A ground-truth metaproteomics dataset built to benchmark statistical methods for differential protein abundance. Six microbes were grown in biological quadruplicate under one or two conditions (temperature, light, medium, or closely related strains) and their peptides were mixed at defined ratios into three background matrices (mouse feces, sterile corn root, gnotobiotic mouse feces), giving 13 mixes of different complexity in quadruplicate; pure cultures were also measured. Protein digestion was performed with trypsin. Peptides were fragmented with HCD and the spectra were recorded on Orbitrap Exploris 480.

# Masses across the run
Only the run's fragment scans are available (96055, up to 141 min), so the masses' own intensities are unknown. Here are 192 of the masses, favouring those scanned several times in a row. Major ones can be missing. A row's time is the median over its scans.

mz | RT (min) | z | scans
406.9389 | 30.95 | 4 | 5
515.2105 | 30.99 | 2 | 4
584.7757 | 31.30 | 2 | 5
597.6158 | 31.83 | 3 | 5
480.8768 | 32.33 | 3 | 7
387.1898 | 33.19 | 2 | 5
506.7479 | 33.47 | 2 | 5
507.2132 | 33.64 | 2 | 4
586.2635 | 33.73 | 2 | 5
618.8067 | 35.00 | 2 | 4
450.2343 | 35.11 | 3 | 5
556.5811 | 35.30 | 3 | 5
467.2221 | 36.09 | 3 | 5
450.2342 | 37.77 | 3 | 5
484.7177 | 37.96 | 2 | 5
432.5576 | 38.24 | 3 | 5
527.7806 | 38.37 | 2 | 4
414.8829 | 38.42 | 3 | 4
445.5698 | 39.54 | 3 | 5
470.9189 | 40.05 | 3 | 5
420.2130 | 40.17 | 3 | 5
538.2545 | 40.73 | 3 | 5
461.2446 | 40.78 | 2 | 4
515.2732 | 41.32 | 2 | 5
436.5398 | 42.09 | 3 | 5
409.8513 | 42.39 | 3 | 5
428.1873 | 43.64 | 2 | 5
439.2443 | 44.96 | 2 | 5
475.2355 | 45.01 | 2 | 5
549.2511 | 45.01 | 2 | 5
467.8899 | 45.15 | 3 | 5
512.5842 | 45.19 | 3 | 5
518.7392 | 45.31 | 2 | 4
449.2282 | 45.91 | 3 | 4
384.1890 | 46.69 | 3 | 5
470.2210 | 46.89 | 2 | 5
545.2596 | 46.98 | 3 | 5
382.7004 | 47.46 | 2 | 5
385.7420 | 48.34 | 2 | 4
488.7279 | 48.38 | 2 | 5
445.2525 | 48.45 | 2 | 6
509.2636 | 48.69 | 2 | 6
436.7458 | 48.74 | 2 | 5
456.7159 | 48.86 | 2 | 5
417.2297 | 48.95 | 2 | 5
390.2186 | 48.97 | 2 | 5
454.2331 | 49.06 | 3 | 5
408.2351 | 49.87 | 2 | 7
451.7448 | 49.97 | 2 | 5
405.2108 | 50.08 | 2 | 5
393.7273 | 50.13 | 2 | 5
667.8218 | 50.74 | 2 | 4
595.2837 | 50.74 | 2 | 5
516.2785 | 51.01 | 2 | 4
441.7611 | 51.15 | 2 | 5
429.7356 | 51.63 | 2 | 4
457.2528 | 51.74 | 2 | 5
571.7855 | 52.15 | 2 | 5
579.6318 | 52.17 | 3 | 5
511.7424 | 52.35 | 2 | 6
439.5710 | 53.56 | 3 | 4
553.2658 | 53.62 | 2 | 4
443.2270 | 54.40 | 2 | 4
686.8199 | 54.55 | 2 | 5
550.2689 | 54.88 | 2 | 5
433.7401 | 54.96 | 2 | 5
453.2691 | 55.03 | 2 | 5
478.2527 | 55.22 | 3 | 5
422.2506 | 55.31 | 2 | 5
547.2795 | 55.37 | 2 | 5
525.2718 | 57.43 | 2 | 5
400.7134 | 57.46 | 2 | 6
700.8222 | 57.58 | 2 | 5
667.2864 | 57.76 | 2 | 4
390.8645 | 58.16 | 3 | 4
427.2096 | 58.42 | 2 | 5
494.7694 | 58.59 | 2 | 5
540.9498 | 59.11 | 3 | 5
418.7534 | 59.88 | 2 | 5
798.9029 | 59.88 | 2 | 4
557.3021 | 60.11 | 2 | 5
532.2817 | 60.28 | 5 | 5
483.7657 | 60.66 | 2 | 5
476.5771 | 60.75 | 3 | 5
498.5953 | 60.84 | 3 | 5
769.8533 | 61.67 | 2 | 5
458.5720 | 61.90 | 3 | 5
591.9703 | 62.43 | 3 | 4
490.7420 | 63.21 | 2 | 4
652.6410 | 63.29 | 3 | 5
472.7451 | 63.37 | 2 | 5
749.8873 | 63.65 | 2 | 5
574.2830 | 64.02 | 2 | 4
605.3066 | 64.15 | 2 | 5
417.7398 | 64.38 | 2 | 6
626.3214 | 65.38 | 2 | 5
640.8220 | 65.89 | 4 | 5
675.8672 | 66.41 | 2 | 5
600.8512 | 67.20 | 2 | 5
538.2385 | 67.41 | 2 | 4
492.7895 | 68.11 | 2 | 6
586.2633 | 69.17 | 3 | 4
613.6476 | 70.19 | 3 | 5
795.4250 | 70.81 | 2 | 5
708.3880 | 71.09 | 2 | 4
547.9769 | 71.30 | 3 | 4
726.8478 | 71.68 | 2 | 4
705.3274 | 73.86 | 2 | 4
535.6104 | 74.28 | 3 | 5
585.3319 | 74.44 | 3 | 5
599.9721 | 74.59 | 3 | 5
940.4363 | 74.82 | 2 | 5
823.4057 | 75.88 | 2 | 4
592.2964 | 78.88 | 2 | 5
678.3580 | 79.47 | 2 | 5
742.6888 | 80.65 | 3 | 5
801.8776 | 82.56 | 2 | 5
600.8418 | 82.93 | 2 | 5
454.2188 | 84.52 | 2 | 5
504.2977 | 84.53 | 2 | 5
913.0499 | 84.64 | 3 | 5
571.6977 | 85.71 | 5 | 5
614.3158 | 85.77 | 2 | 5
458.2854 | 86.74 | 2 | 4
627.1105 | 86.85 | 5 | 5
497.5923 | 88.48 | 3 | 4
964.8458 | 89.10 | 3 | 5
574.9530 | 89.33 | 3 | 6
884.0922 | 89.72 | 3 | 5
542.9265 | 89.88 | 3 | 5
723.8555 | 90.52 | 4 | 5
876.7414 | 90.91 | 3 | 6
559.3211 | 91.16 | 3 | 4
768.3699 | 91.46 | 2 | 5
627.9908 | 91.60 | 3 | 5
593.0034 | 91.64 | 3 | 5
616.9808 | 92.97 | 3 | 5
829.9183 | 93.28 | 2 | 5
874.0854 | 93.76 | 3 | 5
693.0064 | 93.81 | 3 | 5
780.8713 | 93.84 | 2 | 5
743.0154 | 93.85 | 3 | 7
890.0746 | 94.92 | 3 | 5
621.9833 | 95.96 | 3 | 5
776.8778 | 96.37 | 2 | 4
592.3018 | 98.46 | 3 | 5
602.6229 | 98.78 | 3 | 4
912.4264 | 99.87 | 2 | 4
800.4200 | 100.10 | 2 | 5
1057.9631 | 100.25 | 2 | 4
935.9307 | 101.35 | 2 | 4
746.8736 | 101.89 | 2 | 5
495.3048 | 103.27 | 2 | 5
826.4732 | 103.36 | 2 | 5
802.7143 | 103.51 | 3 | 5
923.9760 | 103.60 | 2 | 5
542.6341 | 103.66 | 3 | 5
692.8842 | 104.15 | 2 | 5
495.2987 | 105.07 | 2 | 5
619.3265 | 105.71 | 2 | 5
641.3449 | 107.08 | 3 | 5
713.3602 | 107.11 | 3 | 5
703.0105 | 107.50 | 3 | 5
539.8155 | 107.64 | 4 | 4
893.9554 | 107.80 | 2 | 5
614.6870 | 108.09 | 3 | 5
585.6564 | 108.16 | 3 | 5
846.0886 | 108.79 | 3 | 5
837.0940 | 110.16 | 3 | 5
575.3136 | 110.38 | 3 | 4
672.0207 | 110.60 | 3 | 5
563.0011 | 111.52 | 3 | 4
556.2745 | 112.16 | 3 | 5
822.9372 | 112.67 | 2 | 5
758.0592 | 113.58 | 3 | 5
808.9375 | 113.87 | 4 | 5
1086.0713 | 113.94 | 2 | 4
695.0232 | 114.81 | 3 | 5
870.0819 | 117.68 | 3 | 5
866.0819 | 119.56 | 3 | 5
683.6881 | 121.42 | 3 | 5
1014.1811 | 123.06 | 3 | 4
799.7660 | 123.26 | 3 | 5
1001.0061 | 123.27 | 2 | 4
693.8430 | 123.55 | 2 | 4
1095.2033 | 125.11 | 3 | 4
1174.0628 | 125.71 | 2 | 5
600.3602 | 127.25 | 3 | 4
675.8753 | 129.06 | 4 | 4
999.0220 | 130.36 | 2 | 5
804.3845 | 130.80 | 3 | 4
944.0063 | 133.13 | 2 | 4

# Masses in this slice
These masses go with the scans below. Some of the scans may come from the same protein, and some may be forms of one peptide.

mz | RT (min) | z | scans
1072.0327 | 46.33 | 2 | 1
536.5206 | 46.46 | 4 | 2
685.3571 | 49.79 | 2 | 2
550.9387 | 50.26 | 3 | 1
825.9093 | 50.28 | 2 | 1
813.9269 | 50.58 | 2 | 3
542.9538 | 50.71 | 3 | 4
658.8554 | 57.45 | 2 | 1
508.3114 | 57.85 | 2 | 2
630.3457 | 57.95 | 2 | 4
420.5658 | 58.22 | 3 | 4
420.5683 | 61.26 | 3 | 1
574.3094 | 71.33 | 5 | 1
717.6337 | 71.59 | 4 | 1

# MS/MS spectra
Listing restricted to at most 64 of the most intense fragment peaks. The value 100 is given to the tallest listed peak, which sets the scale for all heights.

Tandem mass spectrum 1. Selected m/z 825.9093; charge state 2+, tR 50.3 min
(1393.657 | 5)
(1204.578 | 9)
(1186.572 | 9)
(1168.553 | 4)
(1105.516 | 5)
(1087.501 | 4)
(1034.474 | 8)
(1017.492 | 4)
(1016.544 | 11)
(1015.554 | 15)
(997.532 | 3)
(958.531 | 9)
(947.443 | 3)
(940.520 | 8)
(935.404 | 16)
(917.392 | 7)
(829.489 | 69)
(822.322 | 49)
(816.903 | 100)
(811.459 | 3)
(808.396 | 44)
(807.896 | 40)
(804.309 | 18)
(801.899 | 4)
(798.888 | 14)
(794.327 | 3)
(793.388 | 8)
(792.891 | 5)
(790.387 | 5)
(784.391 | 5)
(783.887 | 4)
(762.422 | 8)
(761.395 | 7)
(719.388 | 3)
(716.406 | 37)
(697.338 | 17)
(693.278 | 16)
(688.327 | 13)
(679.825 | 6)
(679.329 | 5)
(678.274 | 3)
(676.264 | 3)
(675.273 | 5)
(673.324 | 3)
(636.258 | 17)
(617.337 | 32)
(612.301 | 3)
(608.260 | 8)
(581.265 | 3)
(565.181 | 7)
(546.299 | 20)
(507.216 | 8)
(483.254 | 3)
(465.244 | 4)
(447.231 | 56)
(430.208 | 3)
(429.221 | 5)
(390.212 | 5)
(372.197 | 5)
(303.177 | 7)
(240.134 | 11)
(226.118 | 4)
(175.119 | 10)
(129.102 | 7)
Matched peaks: y1 +R (175.119), y3 +GA (303.177), y4 +S (390.212), y5 +G (447.231), y6 +V (546.299), y7 +A (617.337), y8 +V (716.406), y9 +I (829.489), y10 +E (958.531), y11 +G (1015.554), y12 +E[Cation:Al] (1168.553), y14 +PQ (1393.657), y14^2 (697.338), b4 (483.254), b5 +E[Cation:Al] (636.258), b6 +G (693.278), b7 +E (822.322), b8 +I (935.404), b9 +V (1034.474), b10 +A (1105.516), b11 +V (1204.578), y4-18 (372.197), y5-18 (429.221), y5-17 (430.208), y10-18 (940.520), y14-18^2 (688.327), b2-18 (240.134), b4-18 (465.244), b6-18 (675.273), b7-18 (804.309), b8-18 (917.392), b10-18 (1087.501), b11-18 (1186.572), a5 (608.260), a7 (794.327), precursor-18^2 (816.903), PQ internal (226.118), KPQE[Cation:Al] internal (507.216), PQE[Cation:Al]GE internal (565.181)
Best candidate: EKPQEGEIVAVGSGAR with an aluminium ion in place of three protons (+23.958 Da); the site is not settled
Assignment confidence: fairly confident

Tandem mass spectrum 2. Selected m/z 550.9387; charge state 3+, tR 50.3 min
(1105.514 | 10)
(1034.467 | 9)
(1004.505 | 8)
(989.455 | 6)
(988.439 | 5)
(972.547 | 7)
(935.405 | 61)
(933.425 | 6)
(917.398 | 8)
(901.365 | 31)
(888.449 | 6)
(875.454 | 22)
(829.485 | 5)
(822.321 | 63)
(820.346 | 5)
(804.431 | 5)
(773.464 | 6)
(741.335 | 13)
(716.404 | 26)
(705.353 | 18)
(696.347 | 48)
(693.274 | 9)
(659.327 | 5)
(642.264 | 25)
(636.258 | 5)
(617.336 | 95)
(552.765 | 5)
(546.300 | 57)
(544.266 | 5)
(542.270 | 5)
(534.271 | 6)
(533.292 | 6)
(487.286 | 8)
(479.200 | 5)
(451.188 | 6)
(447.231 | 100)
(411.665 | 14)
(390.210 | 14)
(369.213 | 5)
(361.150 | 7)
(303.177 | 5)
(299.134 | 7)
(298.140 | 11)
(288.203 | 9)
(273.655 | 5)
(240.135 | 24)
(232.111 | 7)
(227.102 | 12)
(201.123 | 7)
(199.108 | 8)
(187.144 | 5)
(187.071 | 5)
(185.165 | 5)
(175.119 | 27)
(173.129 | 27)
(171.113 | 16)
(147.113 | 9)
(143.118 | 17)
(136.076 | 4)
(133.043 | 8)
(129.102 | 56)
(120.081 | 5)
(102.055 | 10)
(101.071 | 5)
The same neutral mass as scan 1, in a different charge state and at about the same time. The peaks in common include scan 1's y1, y3, y4, y5, y6, y7, y8 and y9.
Matched peaks: y1 +R (175.119), y3 +GA (303.177), y4 +S (390.210), y5 +G (447.231), y6 +V (546.300), y6^2 (273.655), y7 +A (617.336), y8 +V (716.404), y9 +I (829.485), b5 (636.258), b6 +G (693.274), b7 +E (822.321), b7^2 (411.665), b8 +I (935.405), b9 +V (1034.467), b10 +A (1105.514), b2-18 (240.135), b8-18 (917.398), a1 (102.055), VA-28 internal (143.118), VA internal (171.113), GE internal (187.071), imm. Q (101.071)
Best candidate: EKPQEGEIVAVGSGAR plus an aluminium ion in place of three protons (+23.958 Da), site not determined
Assignment confidence: fairly confident

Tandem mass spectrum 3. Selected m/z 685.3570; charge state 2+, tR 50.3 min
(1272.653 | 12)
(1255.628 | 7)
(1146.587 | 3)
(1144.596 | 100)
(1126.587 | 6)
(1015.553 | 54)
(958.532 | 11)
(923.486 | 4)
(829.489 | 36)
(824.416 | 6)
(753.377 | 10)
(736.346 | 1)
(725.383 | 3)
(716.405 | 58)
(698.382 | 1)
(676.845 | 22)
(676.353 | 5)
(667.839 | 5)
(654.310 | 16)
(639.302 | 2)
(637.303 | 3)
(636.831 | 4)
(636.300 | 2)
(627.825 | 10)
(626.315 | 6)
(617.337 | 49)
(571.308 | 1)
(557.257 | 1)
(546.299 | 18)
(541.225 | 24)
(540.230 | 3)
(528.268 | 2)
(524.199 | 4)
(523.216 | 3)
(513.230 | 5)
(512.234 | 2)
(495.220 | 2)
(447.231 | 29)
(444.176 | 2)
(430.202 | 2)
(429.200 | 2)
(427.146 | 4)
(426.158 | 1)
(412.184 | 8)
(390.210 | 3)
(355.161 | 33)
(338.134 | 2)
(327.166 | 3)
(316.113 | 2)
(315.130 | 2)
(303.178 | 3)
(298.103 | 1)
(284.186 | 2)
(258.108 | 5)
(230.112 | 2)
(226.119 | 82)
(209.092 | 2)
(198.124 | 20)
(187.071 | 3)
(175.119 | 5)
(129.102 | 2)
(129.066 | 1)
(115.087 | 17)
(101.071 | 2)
Against scan 2, this peptide measures about 281.09 Da lighter. The peaks in common include scan 2's y1, y3, y4, y5, y6, y7, y8 and y9. Shifted by that mass: scan 2's b5 to 355.161 (b3 here), b6 to 412.184 (b4 here), b7 to 541.225 (b5 here), b8 to 654.310 (b6 here), b9 to 753.377 (b7 here).
Matched peaks: y1 +R (175.119), y3 +GA (303.178), y4 +S (390.210), y5 +G (447.231), y6 +V (546.299), y7 +A (617.337), y8 +V (716.405), y9 +I (829.489), y10 +E (958.532), y11 +G (1015.553), y12 +E (1144.596), y13 +Q (1272.653), y13^2 (636.831), b2 +PQ (226.119), b3 +E (355.161), b4 +G (412.184), b5 +E (541.225), b6 +I (654.310), b7 +V (753.377), b8 +A (824.416), b9 +V (923.486), y5-17 (430.202), y12-18 (1126.587), y13-17 (1255.628), y13-18^2 (627.825), b2-17 (209.092), b3-17 (338.134), b5-18 (523.216), b5-17 (524.199), b6-18 (636.300), b7-17 (736.346), a2 (198.124), a3 (327.166), a5 (513.230), a6 (626.315), a7 (725.383), precursor-18^2 (676.353), precursor-17^2 (676.845), GA internal (129.066), EG internal (187.071), QE-28 internal (230.112), QE internal (258.108), EGE-18 internal (298.103), QEG internal (315.130), EGE internal (316.113), EGEI internal (429.200), QEGE internal (444.176), imm. Q (101.071)
Best candidate: PQEGEIVAVGSGAR
Assignment confidence: confident

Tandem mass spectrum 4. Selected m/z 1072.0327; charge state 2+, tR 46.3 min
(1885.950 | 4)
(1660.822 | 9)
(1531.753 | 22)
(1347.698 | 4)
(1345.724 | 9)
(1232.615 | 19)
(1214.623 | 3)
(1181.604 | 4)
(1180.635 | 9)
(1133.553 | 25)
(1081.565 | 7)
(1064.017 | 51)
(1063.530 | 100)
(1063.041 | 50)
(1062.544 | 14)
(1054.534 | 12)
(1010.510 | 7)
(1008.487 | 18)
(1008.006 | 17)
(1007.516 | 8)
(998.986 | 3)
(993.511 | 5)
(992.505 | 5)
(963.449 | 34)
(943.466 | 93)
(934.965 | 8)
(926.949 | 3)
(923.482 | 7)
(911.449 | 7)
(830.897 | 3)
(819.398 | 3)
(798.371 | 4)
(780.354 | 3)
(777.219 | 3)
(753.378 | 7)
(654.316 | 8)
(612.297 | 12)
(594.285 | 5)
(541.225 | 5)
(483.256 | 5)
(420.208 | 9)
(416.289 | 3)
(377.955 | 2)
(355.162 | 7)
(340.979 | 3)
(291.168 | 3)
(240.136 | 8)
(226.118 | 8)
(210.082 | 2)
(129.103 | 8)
Against scan 1, the neutral mass is about 492.25 Da heavier. Shared peaks include scan 1's b4. Moved by the same mass, divided by the ion's charge: scan 1's y12 to 1660.822 (y17 here), y14^2 to 943.466 (y19^2 here).
Matched peaks: y3 +SGK (291.168), y4 +E (420.208), y8 (819.398), y10 +GS (963.449), y12 +AV (1133.553), y13 +V (1232.615), y14 +I (1345.724), y16 +GE (1531.753), y17 +E (1660.822), y17^2 (830.897), y19 +PQ (1885.950), y19^2 (943.466), y20^2 +K (1007.516), b4 (483.256), b5 +E (612.297), b7 +GE (798.371), b8 +I (911.449), b9 +V (1010.510), b10 +A (1081.565), b11 +V (1180.635), b18^2 (926.949), b20^2 +SG (998.986), y1-18 (129.103), y13-18 (1214.623), y19-17^2 (934.965), b2-18 (240.136), b5-18 (594.285), b7-18 (780.354), b9-18 (992.505), b13-17^2 (654.316), precursor-18^2 (1063.041), precursor-17^2 (1063.530), PQ internal (226.118), PQE internal (355.162), PQEGE internal (541.225), b9-18 isotope (993.511)
Best candidate: EKPQEGEIVAVGSGARDESGK
Assignment confidence: confident

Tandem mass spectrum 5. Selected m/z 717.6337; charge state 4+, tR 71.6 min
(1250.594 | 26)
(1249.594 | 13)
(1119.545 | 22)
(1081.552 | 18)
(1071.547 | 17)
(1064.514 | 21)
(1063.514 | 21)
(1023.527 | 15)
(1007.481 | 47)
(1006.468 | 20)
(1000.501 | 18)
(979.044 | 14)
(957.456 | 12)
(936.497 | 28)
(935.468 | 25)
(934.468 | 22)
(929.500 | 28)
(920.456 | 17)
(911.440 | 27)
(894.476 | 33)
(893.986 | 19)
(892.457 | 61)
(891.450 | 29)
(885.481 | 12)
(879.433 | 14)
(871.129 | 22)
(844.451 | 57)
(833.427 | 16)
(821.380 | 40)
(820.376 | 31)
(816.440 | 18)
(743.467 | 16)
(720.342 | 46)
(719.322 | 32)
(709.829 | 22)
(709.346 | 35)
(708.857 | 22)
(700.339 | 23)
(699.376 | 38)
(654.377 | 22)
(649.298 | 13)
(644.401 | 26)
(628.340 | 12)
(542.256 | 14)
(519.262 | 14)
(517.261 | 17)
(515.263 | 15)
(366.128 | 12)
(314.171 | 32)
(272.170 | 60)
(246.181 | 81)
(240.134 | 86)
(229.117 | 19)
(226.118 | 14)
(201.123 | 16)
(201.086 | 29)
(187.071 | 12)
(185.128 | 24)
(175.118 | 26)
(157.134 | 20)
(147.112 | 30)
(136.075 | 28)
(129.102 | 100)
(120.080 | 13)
Matched peaks: y1 +K (147.112), y2 +V (246.181), y6 (644.401), y7 +V (743.467), y17^2 (844.451), y18^2 +V (893.986), y19^2 +A (929.500), y20^2 +V (979.044), b8 (911.440), b10 +VA (1081.552), y1-18 (129.102), y18-17^2 (885.481), b2-18 (240.134), b10-17 (1064.514)
Best candidate: EKPQEGEIVAVGSGARDESGKVVALDVK
Assignment confidence: fairly confident

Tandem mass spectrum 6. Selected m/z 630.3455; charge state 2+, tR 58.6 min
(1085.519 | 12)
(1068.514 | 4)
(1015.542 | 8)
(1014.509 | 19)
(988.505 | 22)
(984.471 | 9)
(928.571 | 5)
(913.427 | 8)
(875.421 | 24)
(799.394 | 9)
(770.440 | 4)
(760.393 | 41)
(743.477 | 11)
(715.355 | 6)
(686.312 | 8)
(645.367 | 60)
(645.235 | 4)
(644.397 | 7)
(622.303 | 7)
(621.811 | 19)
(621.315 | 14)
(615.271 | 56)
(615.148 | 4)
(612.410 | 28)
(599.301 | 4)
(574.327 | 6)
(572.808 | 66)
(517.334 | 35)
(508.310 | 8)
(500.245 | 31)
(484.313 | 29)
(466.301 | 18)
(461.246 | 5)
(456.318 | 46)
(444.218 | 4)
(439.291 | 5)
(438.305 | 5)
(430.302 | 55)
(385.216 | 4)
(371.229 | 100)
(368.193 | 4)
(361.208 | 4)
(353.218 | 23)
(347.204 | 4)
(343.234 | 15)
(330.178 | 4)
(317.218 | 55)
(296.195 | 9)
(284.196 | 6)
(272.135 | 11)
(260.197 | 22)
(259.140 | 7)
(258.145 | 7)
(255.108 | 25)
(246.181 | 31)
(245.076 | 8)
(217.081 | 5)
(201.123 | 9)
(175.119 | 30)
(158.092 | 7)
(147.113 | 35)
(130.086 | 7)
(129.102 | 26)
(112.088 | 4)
Against scan 5, this peptide measures about 1607.83 Da lighter. The peaks in common include scan 5's y1, y2 and y6.
Matched peaks: y1 +K (147.113), y2 +V (246.181), y3 +D (361.208), y6 +VAL (644.397), y10^2 (508.310), b2 +DE (245.076), b7 (715.355), b10 +ALD (1014.509), y1-18 (129.102), y1-17 (130.086), a2 (217.081)
Best candidate: DESGKVVALDVK
Assignment confidence: fairly confident
Probable co-eluting peptide: DRIDDALNATR/2 at m/z 630.32, with y1 (175.119), b2 (272.135), y3 (347.204), b3 (385.216), y4 (461.246), b4 (500.245), y5 (574.327), b5 (615.271), y6 (645.367), b6 (686.312), y7 (760.393), b7 (799.394), y8 (875.421), b9 (984.471), y9 (988.505), b10 (1085.519)

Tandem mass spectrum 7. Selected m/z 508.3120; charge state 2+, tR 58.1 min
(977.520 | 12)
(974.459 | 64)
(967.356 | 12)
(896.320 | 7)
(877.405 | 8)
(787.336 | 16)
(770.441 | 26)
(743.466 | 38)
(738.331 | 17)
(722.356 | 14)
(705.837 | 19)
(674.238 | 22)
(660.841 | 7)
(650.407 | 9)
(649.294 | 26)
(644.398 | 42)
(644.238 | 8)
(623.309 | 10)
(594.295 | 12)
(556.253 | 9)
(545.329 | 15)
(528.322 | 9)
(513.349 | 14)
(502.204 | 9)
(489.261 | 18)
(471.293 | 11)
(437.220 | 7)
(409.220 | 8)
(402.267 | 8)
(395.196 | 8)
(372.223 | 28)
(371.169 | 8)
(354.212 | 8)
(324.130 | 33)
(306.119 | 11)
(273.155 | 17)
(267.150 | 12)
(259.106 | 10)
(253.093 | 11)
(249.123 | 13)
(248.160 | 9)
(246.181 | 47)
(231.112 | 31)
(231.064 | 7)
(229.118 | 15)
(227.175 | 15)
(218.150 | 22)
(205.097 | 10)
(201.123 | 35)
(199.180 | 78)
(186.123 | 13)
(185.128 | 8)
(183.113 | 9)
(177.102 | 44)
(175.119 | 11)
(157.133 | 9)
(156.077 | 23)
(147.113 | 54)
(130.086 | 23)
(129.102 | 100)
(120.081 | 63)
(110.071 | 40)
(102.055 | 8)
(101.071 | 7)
Compared with scan 6, the neutral mass is about 244.07 Da lighter. The peaks in common include that scan's y1, y2 and y6. Shifted by that mass: scan 6's b7 to 471.293 (b5 here), b10 to 770.441 (b8 here).
Matched peaks: y1 +K (147.113), y2 +V (246.181), y5 +ALD (545.329), y6 +V (644.398), y7 +V (743.466), b3 +SGK (273.155), b4 +V (372.223), b5 +V (471.293), b8 +ALD (770.441), y1-18 (129.102), y1-17 (130.086), b4-18 (354.212)
Best candidate: SGKVVALDVK
Assignment confidence: confident

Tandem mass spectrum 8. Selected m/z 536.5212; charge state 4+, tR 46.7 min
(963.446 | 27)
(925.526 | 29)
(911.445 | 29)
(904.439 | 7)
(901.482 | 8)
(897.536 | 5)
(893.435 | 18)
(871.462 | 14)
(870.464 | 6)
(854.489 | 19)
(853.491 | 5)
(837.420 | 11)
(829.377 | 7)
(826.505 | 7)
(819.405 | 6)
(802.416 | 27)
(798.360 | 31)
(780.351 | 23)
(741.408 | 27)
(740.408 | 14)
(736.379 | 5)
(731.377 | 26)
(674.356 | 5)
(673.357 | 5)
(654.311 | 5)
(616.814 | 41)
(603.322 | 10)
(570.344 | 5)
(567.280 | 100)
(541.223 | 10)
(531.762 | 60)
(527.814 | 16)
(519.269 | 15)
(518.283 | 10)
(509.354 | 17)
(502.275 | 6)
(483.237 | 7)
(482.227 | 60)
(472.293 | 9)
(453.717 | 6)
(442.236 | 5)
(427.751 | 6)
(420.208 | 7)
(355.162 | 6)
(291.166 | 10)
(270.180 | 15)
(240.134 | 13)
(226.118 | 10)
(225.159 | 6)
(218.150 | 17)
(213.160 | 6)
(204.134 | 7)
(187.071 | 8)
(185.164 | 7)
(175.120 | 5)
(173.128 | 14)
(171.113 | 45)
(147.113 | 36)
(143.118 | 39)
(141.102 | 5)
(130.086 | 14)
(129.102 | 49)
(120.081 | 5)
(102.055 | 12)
Same neutral mass as scan 4, in a different charge state and at about the same time. Shared peaks include that scan's b7, b8, y3, y4 and y10.
Matched peaks: y1 +K (147.113), y2 +G (204.134), y3 +S (291.166), y4 +E (420.208), y9^2 (453.717), y10 +G (963.446), y10^2 (482.227), y11^2 +V (531.762), y12^2 +A (567.280), y13^2 +V (616.814), y14^2 +I (673.357), b7 (798.360), b8 +I (911.445), y1-18 (129.102), y1-17 (130.086), b2-18 (240.134), b7-18 (780.351), b8-18 (893.435), a1 (102.055), IV-28 internal (185.164), EG internal (187.071), IV internal (213.160), PQ internal (226.118), PQE internal (355.162), PQEGE internal (541.223), PQEGEI internal (654.311)
Best candidate: EKPQEGEIVAVGSGARDESGK
Assignment confidence: confident
Probable co-eluting peptide: VAVAGATGNVGR/2 at m/z 536.30, with b2 (171.113), y1 (175.120), b3 (270.180), y5 (502.275), y6 (603.322), y7 (674.356), y8 (731.377), y9 (802.416), y10 (901.482)

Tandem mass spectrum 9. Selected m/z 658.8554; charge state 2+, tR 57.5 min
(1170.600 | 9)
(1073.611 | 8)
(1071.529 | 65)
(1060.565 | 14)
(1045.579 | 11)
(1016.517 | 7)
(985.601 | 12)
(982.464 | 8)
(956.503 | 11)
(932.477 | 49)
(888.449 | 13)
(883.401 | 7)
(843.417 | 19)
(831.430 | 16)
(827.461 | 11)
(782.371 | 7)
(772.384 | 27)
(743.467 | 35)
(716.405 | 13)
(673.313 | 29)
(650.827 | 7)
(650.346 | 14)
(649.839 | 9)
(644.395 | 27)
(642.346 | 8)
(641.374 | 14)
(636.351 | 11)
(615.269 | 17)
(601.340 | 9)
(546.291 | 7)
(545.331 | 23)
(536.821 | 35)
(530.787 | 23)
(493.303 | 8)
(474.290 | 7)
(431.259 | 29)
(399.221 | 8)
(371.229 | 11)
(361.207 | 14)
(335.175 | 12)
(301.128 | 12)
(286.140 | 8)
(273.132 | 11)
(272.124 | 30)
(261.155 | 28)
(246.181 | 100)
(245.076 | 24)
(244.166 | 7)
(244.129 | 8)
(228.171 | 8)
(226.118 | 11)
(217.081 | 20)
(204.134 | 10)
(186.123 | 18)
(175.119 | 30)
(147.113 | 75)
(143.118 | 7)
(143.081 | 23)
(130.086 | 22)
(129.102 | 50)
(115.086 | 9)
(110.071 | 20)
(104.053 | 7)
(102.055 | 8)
Against scan 6, the neutral mass is about 57.02 Da heavier. Recurring here: scan 6's b2, y1, y2, y3 and y6. Shifted by that mass, divided by the ion's charge: that scan's b7 to 772.384, b10 to 1071.529, y10^2 to 536.821.
Matched peaks: y1 +K (147.113), y2 +V (246.181), y3 +D (361.207), y4 +L (474.290), y5 +A (545.331), y6 +V (644.395), y7 +V (743.467), y9 +GK[Carbamidomethyl] (985.601), y9^2 (493.303), y10^2 +S (536.821), y11^2 +E (601.340), b2 +DE (245.076), b6 (673.313), b7 +V (772.384), b8 +A (843.417), b9 +L (956.503), b10 +D (1071.529), b11 +V (1170.600), y1-18 (129.102), y1-17 (130.086), y2-18 (228.171), a2 (217.081), precursor-17^2 (650.346), VALD internal (399.221), imm. E (102.055)
Best candidate: DESGK[Carbamidomethyl]VVALDVK
Assignment confidence: leaning

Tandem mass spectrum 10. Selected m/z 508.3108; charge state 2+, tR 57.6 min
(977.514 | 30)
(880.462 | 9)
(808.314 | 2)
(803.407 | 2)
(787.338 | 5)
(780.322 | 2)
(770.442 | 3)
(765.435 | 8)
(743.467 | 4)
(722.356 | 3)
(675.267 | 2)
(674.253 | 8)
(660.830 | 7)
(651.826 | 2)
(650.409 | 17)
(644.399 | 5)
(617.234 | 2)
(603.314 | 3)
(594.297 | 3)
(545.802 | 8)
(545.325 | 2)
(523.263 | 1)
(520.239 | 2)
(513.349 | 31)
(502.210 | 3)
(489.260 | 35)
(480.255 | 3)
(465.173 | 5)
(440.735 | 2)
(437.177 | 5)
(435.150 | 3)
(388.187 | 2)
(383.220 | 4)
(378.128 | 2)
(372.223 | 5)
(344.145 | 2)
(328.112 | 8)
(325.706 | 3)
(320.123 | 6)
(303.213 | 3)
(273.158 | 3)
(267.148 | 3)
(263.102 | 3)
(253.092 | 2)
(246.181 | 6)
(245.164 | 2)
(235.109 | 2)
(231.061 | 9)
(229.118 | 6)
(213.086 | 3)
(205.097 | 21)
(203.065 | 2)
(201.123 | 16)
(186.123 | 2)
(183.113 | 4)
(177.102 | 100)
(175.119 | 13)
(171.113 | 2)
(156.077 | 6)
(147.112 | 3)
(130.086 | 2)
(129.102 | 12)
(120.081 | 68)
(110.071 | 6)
The same precursor as scan 7 and at about the same time. The peaks in common include that scan's b3, b4, b8, y1, y2, y5, y6 and y7.
Matched peaks: y1 +K (147.112), y2 +V (246.181), y5 +ALD (545.325), y6 +V (644.399), y7 +V (743.467), b3 +SGK (273.158), b4 +V (372.223), b8 (770.442), y1-18 (129.102), y1-17 (130.086), a3 (245.164)
Best candidate: SGKVVALDVK
Assignment confidence: leaning

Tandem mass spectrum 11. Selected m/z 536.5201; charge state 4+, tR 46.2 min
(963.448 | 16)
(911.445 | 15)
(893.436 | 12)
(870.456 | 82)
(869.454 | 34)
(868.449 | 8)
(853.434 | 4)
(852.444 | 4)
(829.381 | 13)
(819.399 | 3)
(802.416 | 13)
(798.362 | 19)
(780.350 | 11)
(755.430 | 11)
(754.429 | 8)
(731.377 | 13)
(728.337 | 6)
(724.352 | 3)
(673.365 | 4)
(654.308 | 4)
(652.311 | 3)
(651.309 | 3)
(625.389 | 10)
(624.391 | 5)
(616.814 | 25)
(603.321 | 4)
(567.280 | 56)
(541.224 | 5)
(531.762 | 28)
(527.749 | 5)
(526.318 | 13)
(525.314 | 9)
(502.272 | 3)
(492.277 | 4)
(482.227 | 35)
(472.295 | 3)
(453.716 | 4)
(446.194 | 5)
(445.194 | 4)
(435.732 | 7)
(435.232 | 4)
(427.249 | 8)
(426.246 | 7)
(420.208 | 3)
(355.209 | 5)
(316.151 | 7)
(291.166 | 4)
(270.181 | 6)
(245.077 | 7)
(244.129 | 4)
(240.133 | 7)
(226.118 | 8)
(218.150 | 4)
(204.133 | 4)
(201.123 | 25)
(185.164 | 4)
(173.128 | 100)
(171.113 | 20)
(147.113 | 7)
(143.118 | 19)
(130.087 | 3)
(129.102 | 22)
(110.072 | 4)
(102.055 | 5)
The same neutral mass as scan 4, in a different charge state and at about the same time. Shared peaks include that scan's b7, b8, y3, y4, y8 and y10.
Matched peaks: y1 +K (147.113), y2 +G (204.133), y3 +S (291.166), y4 +E (420.208), y8 (819.399), y9^2 +S (453.716), y10 +G (963.448), y10^2 (482.227), y11^2 +V (531.762), y12^2 +A (567.280), y13^2 +V (616.814), b7 (798.362), b8 +I (911.445), y1-18 (129.102), y1-17 (130.087), b2-18 (240.133), b6-18 (651.309), b7-18 (780.350), b8-18 (893.436), b17-18^2 (853.434), a1 (102.055), VGS-18 internal (226.118), VGS internal (244.129), PQEGE internal (541.224), PQEGEI internal (654.308)
Best candidate: EKPQEGEIVAVGSGARDESGK
Assignment confidence: confident
Probable co-eluting peptide: VAVAGATGNVGR/2 at m/z 536.30, with b2 (171.113), b3 (270.181), y5 (502.272), y6 (603.321), y8 (731.377), y9 (802.416)

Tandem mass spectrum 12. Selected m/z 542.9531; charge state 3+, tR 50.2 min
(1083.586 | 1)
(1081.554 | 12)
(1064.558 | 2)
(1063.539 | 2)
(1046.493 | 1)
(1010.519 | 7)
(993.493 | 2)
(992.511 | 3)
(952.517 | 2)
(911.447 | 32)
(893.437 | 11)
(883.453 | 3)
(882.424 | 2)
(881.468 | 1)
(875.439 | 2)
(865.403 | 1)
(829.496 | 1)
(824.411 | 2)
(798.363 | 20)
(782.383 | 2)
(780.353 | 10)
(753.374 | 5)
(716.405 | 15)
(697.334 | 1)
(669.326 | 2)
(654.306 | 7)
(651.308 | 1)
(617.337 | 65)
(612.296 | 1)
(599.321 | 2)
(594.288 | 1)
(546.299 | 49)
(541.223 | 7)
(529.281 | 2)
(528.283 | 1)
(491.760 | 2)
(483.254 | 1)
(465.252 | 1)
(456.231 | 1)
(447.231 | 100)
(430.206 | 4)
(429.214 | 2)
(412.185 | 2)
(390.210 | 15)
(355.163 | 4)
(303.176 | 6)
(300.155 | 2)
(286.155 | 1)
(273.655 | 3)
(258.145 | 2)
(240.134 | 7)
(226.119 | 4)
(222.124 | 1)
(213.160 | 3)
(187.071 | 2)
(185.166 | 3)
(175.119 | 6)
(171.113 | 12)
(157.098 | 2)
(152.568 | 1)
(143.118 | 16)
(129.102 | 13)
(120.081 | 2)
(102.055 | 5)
Compared with scan 2, this peptide measures about 23.96 Da lighter. The peaks in common include scan 2's y3, y4, y5, y6, y6^2, y7, y8 and y9. Moved by the same mass: that scan's b5 to 612.296, b6 to 669.326, b7 to 798.363, b8 to 911.447, b9 to 1010.519.
Matched peaks: y1 +R (175.119), y3 +GA (303.176), y4 +S (390.210), y5 +G (447.231), y6 +V (546.299), y6^2 (273.655), y7 +A (617.337), y8 +V (716.405), y9 +I (829.496), b2 +EK (258.145), b4 +PQ (483.254), b5 +E (612.296), b6 +G (669.326), b7 +E (798.363), b8 +I (911.447), b8^2 (456.231), b9 +V (1010.519), b10 +A (1081.554), y3-17 (286.155), y5-17 (430.206), y6-18 (528.283), y7-18 (599.321), b2-18 (240.134), b4-18 (465.252), b5-18 (594.288), b6-18 (651.308), b7-18 (780.353), b8-18 (893.437), b9-18 (992.511), b9-17 (993.493), b10-18 (1063.539), a1 (102.055), a8 (883.453), VG-28 internal (129.102), VA-28 internal (143.118), VG internal (157.098), VA internal (171.113), IV-28 internal (185.166), EG internal (187.071), IV internal (213.160), PQ internal (226.119), GEI internal (300.155), PQE internal (355.163), PQEG internal (412.185), PQEGE internal (541.223), PQEGEI internal (654.306)
Best candidate: EKPQEGEIVAVGSGAR
Assignment confidence: confident

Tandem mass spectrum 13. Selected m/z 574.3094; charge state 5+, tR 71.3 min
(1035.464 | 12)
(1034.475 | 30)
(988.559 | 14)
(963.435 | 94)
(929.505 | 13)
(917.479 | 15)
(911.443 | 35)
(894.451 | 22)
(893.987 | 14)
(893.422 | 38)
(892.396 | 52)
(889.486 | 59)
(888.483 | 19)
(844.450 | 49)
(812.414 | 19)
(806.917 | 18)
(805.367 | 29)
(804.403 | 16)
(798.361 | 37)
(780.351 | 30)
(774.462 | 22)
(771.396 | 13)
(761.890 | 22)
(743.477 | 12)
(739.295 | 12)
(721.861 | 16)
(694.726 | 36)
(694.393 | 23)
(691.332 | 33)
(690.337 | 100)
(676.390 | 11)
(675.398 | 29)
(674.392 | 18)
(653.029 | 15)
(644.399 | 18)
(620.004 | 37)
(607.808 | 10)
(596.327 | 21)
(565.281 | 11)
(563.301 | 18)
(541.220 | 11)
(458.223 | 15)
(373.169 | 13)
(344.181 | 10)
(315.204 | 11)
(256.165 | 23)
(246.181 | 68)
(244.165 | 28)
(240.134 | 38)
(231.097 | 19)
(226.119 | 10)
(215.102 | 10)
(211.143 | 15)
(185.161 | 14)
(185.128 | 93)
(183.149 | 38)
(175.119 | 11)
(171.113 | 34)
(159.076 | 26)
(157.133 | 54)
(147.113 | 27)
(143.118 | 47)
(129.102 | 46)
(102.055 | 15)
The same neutral mass as scan 5, in a different charge state and at about the same time. The peaks in common include that scan's b8, y1, y2, y6, y17^2, y18^2 and y19^2.
Matched peaks: y1 +K (147.113), y2 +V (246.181), y6 (644.399), y17^2 (844.450), y17^3 (563.301), y18^2 +V (893.987), y18^3 (596.327), y19^2 +A (929.505), y19^3 (620.004), y20^3 +V (653.029), b7 (798.361), b8 +I (911.443), y1-18 (129.102), y3-17 (344.181), b2-18 (240.134), b7-18 (780.351), a1 (102.055)
Best candidate: EKPQEGEIVAVGSGARDESGKVVALDVK
Assignment confidence: fairly confident
Probable co-eluting peptide: LAASDPTMWR/2 at m/z 574.28, with y1 (175.119), b2 (185.128), b3 (256.165), b5 (458.223), y5 (690.337), y6 (805.367), y7 (892.396), y8 (963.435), y9 (1034.475)

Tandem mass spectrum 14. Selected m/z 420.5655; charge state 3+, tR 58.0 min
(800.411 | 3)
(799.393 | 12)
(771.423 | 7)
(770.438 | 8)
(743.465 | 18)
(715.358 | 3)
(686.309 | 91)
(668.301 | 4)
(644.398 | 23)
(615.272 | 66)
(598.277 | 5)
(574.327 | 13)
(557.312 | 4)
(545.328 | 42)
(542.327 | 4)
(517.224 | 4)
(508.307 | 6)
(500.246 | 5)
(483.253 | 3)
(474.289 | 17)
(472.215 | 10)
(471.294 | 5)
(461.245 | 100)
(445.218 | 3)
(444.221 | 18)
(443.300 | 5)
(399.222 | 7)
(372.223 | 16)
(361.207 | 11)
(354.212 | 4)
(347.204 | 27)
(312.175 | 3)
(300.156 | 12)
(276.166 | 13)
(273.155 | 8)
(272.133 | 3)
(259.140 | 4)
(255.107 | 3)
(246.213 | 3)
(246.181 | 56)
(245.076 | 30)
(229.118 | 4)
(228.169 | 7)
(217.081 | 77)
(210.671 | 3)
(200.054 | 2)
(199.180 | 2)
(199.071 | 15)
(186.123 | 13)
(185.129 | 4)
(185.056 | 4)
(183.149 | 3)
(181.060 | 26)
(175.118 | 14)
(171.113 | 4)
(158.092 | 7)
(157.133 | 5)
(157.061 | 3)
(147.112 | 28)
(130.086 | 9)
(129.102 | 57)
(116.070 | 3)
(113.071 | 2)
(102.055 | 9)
Same neutral mass as scan 6, at another charge. The peaks in common include that scan's b2, b7, y1, y2, y3, y6 and y10^2.
Matched peaks: y1 +K (147.112), y2 +V (246.181), y3 +D (361.207), y4 +L (474.289), y5 +A (545.328), y6 +V (644.398), y7 +V (743.465), y10^2 +SGK (508.307), b2 +DE (245.076), b5 +SGK (517.224), b7 +VV (715.358), y1-18 (129.102), y1-17 (130.086), y2-18 (228.169), b6-18 (598.277), a2 (217.081), SGK internal (273.155), ALD internal (300.156), SGKV internal (372.223), VALD internal (399.222), imm. E (102.055)
Best candidate: DESGKVVALDVK
Assignment confidence: confident
Probable co-eluting peptide: DRIDDALNATR/3 at m/z 420.55, with y1 (175.118), b2 (272.133), y2 (276.166), y3 (347.204), y4 (461.245), b4 (500.246), y5 (574.327), b5 (615.272), b6 (686.309), b7 (799.393)

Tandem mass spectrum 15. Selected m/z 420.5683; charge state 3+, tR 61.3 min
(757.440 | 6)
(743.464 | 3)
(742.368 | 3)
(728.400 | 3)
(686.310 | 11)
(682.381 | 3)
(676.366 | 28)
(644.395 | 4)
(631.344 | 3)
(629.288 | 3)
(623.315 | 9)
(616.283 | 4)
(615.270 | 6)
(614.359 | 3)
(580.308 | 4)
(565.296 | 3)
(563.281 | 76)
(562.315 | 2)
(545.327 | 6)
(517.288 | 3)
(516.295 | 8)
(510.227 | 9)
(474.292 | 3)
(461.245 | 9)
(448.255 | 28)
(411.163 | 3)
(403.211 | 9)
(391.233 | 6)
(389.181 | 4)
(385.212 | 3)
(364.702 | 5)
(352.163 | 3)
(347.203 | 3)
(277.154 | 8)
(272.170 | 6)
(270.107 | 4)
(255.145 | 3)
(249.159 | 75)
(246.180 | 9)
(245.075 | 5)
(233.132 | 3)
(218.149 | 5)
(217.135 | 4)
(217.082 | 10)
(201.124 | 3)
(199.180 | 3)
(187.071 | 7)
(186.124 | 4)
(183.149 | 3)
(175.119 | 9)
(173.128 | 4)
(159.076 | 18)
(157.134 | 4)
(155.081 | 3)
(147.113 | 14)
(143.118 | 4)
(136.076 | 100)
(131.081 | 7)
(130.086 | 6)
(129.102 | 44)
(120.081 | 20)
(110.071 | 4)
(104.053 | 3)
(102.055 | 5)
Same neutral mass as scan 6, in a different charge state, but 3 min later. The peaks in common include that scan's b2, y1, y2 and y6.
Matched peaks: y1 +K (147.113), y2 +V (246.180), y4 +LD (474.292), y5 +A (545.327), y6 +V (644.395), y7 +V (743.464), b2 +DE (245.075), b6 (616.283), y1-18 (129.102), y1-17 (130.086), a2 (217.082), imm. E (102.055)
Best candidate: DESGKVVALDVK
Assignment confidence: fairly confident
Probable co-eluting peptide: YIDGPFK/2 at m/z 420.22, with b2 (277.154), y3 (391.233), y4 (448.255), y5 (563.281), y6 (676.366)

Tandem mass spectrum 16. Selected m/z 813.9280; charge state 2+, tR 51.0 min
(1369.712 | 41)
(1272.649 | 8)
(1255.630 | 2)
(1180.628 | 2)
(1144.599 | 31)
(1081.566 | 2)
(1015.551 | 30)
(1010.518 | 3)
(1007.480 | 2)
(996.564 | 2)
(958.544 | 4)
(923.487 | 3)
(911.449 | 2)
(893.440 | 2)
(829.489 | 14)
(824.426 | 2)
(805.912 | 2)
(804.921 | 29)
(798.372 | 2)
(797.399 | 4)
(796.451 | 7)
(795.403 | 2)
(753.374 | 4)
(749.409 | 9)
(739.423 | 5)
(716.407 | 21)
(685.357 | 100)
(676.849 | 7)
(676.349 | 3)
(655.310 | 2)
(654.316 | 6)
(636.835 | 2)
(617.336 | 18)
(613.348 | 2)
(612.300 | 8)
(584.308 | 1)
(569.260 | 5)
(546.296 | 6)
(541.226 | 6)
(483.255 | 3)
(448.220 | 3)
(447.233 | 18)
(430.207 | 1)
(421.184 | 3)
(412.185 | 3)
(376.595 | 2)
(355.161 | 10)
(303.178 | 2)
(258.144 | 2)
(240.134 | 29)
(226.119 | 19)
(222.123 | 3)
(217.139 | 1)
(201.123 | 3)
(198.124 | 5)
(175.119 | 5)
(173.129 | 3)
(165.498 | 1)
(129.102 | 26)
The same neutral mass as scan 12, in a different charge state. Recurring here: scan 12's b10, y1, y3, y5, y6, y7, y8 and y9.
Matched peaks: y1 +R (175.119), y3 +GA (303.178), y5 +GS (447.233), y6 +V (546.296), y7 +A (617.336), y8 +V (716.407), y9 +I (829.489), y10 +E (958.544), y11 +G (1015.551), y12 +E (1144.599), y13 +Q (1272.649), y13^2 (636.835), y14 +P (1369.712), y14^2 (685.357), y15^2 +K (749.409), b2 +EK (258.144), b4 +PQ (483.255), b5 +E (612.300), b7 +GE (798.372), b8 +I (911.449), b9 +V (1010.518), b10 +A (1081.566), b11 +V (1180.628), y5-17 (430.207), y13-17 (1255.630), y14-18^2 (676.349), y14-17^2 (676.849), b2-18 (240.134), b8-18 (893.440), b13-17^2 (654.316), a5 (584.308), precursor-18^2 (804.921), PQ-28 internal (198.124), PQ internal (226.119), PQE internal (355.161), PQEG internal (412.185), PQEGE internal (541.226)
Best candidate: EKPQEGEIVAVGSGAR
Assignment confidence: confident

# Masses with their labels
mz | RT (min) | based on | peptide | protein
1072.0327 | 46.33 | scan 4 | EKPQEGEIVAVGSGARDESGK | groES
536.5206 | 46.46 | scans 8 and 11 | EKPQEGEIVAVGSGARDESGK | groES
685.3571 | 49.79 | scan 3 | PQEGEIVAVGSGAR | groES
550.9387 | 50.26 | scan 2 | EKPQEGEIVAVGSGAR, carrying an aluminium ion in place of three protons (+23.958 Da) at an undetermined site | groES
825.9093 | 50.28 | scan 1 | EKPQEGEIVAVGSGAR + an aluminium ion in place of three protons (+23.958 Da) (site open) | groES
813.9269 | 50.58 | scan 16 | EKPQEGEIVAVGSGAR | groES
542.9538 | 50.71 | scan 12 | EKPQEGEIVAVGSGAR | groES
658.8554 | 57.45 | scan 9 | DESGK[Carbamidomethyl]VVALDVK (uncertain) | groES, if the peptide is right
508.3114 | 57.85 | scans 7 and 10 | SGKVVALDVK | groES
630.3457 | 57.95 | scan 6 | DESGKVVALDVK | groES
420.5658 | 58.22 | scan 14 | DESGKVVALDVK | groES
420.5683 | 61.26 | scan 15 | DESGKVVALDVK | groES
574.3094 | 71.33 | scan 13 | EKPQEGEIVAVGSGARDESGKVVALDVK | groES
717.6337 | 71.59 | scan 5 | EKPQEGEIVAVGSGARDESGKVVALDVK | groES

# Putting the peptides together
- Scans 1, 2, 3, 4, 5, 6, 7, 8, 11, 12, 13, 14, 15 and 16: 6 peptides of Co-chaperonin GroES (groES, B5ZRD7, Rhizobium leguminosarum). These scans cover residues 36-63 of its 98 residues. Scans 9 and 10 may belong here too.